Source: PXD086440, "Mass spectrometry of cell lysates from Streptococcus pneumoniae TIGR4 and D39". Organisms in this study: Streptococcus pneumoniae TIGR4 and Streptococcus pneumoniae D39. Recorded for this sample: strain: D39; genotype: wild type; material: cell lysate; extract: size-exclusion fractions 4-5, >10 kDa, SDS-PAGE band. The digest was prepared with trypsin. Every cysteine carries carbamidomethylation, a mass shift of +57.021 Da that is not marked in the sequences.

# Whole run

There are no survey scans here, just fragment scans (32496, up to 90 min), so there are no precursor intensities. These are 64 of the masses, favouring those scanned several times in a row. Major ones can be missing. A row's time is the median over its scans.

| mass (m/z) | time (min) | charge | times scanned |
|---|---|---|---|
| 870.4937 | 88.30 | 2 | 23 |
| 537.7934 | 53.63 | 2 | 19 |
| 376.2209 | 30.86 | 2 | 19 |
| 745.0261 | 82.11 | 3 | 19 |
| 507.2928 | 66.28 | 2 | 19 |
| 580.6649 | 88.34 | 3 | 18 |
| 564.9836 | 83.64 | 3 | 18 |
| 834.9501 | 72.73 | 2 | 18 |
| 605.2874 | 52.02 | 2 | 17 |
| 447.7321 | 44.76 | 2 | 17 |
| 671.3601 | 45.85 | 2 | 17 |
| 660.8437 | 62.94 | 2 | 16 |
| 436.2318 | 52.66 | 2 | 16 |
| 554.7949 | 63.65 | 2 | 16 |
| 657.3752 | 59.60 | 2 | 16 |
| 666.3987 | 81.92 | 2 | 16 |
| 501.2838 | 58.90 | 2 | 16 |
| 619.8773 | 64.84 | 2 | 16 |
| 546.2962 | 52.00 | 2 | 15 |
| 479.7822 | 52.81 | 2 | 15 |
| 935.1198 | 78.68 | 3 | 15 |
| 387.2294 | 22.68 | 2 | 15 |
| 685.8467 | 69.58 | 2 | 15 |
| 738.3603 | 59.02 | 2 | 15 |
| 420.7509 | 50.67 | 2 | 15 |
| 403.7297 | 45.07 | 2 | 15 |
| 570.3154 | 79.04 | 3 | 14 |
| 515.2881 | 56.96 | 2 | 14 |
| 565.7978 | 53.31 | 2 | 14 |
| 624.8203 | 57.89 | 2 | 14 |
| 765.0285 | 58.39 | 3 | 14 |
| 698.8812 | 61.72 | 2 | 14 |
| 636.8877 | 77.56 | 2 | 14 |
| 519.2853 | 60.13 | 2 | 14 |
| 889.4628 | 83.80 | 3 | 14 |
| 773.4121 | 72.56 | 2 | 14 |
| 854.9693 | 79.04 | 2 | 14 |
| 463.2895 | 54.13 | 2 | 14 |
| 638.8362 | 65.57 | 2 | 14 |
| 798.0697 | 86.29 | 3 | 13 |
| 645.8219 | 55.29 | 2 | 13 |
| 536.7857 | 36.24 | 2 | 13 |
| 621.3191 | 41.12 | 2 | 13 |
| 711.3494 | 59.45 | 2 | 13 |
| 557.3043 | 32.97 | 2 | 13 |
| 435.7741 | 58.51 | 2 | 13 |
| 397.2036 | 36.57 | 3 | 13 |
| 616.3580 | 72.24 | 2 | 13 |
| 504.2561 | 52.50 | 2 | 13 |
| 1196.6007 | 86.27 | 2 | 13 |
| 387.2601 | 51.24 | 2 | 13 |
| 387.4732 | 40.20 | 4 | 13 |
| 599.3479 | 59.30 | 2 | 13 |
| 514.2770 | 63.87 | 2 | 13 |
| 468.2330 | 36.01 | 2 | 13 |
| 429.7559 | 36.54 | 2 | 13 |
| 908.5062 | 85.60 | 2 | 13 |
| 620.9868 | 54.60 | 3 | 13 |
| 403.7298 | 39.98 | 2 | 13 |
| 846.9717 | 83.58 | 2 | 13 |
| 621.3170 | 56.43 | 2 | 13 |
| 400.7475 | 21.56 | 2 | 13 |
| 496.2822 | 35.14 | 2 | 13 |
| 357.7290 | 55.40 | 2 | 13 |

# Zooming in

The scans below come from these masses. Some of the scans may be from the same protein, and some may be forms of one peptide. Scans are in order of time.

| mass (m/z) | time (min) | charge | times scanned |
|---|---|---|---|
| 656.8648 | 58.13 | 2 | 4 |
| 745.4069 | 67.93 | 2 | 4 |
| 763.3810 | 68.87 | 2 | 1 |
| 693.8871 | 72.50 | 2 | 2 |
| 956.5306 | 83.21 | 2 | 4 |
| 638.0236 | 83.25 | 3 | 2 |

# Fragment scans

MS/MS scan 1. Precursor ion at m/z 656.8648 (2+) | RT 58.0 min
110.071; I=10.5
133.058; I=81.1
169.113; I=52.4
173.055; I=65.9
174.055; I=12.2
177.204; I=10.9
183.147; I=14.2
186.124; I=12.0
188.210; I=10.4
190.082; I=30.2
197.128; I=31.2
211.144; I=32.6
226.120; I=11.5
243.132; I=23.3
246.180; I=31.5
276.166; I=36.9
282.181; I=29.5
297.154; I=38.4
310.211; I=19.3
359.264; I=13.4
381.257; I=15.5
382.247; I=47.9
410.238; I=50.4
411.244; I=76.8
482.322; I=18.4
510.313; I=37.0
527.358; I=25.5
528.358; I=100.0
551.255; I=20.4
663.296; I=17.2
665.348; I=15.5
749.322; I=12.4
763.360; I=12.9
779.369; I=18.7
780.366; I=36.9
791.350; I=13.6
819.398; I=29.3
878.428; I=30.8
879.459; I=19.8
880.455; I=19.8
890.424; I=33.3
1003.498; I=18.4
Labelled peaks:
276.166  y2 +TR
663.296  y6
819.398  y8 +GV
890.424  y9 +A
1003.498  y10 +I
197.128  b2 +VP
310.211  b3 +L
Top candidate: VPLIAGVGTNDTR - high, 90%
From: 4-hydroxy-tetrahydrodipicolinate synthase (dapA, Q97R25)

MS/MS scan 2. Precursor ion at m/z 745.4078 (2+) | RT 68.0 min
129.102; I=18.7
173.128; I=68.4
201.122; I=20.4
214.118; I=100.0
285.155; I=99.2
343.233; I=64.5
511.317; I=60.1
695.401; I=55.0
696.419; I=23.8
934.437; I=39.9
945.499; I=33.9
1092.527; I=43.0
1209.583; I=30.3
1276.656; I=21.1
Labelled peaks:
343.233  y3 +PVK
511.317  y5 +PA
695.401  y7 +PS
945.499  y9 +SY
214.118  b2 +VN
285.155  b3 +A
129.102  y1-H2O
Top candidate: VNALFSYPSPAPVK - high, 90%
From: 4-hydroxy-tetrahydrodipicolinate synthase (dapA, Q97R25)

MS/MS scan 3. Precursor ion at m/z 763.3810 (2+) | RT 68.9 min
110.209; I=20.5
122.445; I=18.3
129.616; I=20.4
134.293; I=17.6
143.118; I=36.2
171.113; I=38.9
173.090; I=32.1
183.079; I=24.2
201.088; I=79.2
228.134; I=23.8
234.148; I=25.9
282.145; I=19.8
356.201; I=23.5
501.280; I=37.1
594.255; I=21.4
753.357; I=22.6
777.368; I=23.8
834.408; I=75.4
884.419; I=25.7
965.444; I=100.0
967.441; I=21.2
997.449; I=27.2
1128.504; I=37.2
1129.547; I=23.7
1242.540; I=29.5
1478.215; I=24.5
Labelled peaks:
501.280  y5
834.408  y8 +GFE
965.444  y9 +M
1128.504  y10 +Y
1242.540  y11 +N
171.113  b2 +AV
143.118  a2
173.090  internal EA-CO
201.088  internal EA
228.134  internal LN
Top candidate: AVLNYMGFEAGPTR - high, 90%
From: a variant or close relative of 4-hydroxy-tetrahydrodipicolinate synthase (dapA, Q97R25)

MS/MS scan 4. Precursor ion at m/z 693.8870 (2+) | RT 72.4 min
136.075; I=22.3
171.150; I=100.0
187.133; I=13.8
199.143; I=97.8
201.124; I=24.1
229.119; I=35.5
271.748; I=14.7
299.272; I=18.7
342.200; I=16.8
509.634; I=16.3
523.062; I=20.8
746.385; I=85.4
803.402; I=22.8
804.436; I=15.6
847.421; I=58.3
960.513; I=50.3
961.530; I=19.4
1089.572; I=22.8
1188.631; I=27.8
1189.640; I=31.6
Labelled peaks:
746.385  y6
847.421  y7 +T
960.513  y8 +L
1089.572  y9 +E
1188.631  y10 +V
199.143  b2 +VV
171.150  a2
201.124  internal VE-CO
229.119  internal VE
342.200  internal VEL
1189.640  y10+i
Top candidate: VVVELTPETMLR - high, 90%
From: 4-hydroxy-tetrahydrodipicolinate synthase (dapA, Q97R25)

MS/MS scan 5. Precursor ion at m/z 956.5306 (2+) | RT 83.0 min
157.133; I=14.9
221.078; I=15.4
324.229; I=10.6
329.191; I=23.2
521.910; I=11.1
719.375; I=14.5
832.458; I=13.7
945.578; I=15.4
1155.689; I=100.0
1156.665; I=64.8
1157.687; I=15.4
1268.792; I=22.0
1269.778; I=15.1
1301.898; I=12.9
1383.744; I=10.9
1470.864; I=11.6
Labelled peaks:
329.191  y3 +PGR
719.375  y6 +YNI
832.458  y7 +I
1155.689  y10 +PII
1268.792  y11 +L
157.133  a2
324.229  internal LPI
Top candidate: AIADASDLPIIIYNIPGR - high, 90%
From: a variant or close relative of 4-hydroxy-tetrahydrodipicolinate synthase (dapA, Q97R25)

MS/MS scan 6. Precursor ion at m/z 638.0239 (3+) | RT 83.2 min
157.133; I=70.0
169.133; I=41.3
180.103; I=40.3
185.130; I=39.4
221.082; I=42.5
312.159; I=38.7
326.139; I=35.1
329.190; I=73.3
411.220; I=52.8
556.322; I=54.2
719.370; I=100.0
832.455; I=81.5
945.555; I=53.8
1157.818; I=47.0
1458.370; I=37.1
The same neutral mass as scan 5, at another charge and at about the same time. Recurring here: that scan's y3, y6 and y7.
Labelled peaks:
329.190  y3 +PGR
556.322  y5 +NI
719.370  y6 +Y
832.455  y7 +I
945.555  y8 +I
185.130  b2 +AI
157.133  a2
Top candidate: AIADASDLPIIIYNIPGR - high, 90%
From: a variant or close relative of 4-hydroxy-tetrahydrodipicolinate synthase (dapA, Q97R25)

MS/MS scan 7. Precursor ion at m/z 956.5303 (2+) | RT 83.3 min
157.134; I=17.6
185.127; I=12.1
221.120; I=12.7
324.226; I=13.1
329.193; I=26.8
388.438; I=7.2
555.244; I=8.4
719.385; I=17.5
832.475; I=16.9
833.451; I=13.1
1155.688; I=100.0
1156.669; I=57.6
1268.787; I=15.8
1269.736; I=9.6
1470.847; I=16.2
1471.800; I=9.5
Same precursor as scan 5 and at about the same time. The peaks in common include scan 5's y3, y6, y7, y10 and y11.
Labelled peaks:
329.193  y3 +PGR
719.385  y6 +YNI
832.475  y7 +I
1155.688  y10 +PII
1268.787  y11 +L
1470.847  y13 +SD
185.127  b2 +AI
157.134  a2
324.226  internal LPI
Top candidate: AIADASDLPIIIYNIPGR - high, 90%
From: a variant or close relative of 4-hydroxy-tetrahydrodipicolinate synthase (dapA, Q97R25)

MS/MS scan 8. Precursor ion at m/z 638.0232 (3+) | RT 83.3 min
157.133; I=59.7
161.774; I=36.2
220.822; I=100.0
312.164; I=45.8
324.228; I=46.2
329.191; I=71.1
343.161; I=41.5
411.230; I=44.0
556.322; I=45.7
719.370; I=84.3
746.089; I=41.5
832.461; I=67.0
The same neutral mass as scan 5, in a different charge state and at about the same time. Recurring here: that scan's y3, y6 and y7.
Labelled peaks:
329.191  y3 +PGR
556.322  y5 +NI
719.370  y6 +Y
832.461  y7 +I
312.164  y3-NH3
157.133  a2
324.228  internal LPI
Top candidate: AIADASDLPIIIYNIPGR - low, 60%
From: a variant or close relative of 4-hydroxy-tetrahydrodipicolinate synthase (dapA, Q97R25), if the peptide is right

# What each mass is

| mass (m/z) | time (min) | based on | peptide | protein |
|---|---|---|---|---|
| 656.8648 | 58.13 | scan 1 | VPLIAGVGTNDTR | dapA |
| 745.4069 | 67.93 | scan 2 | VNALFSYPSPAPVK | dapA |
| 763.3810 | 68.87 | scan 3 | AVLNYMGFEAGPTR | a variant or close relative of dapA |
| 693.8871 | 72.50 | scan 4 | VVVELTPETMLR | dapA |
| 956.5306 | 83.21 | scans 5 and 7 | AIADASDLPIIIYNIPGR | a variant or close relative of dapA |
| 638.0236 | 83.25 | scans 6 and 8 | AIADASDLPIIIYNIPGR | a variant or close relative of dapA |

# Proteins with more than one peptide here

- Scans 1, 2, 3, 4, 5, 6 and 7: 5 peptides of 4-hydroxy-tetrahydrodipicolinate synthase (dapA, Q97R25) or of its close relatives. Scan 8 may belong here too.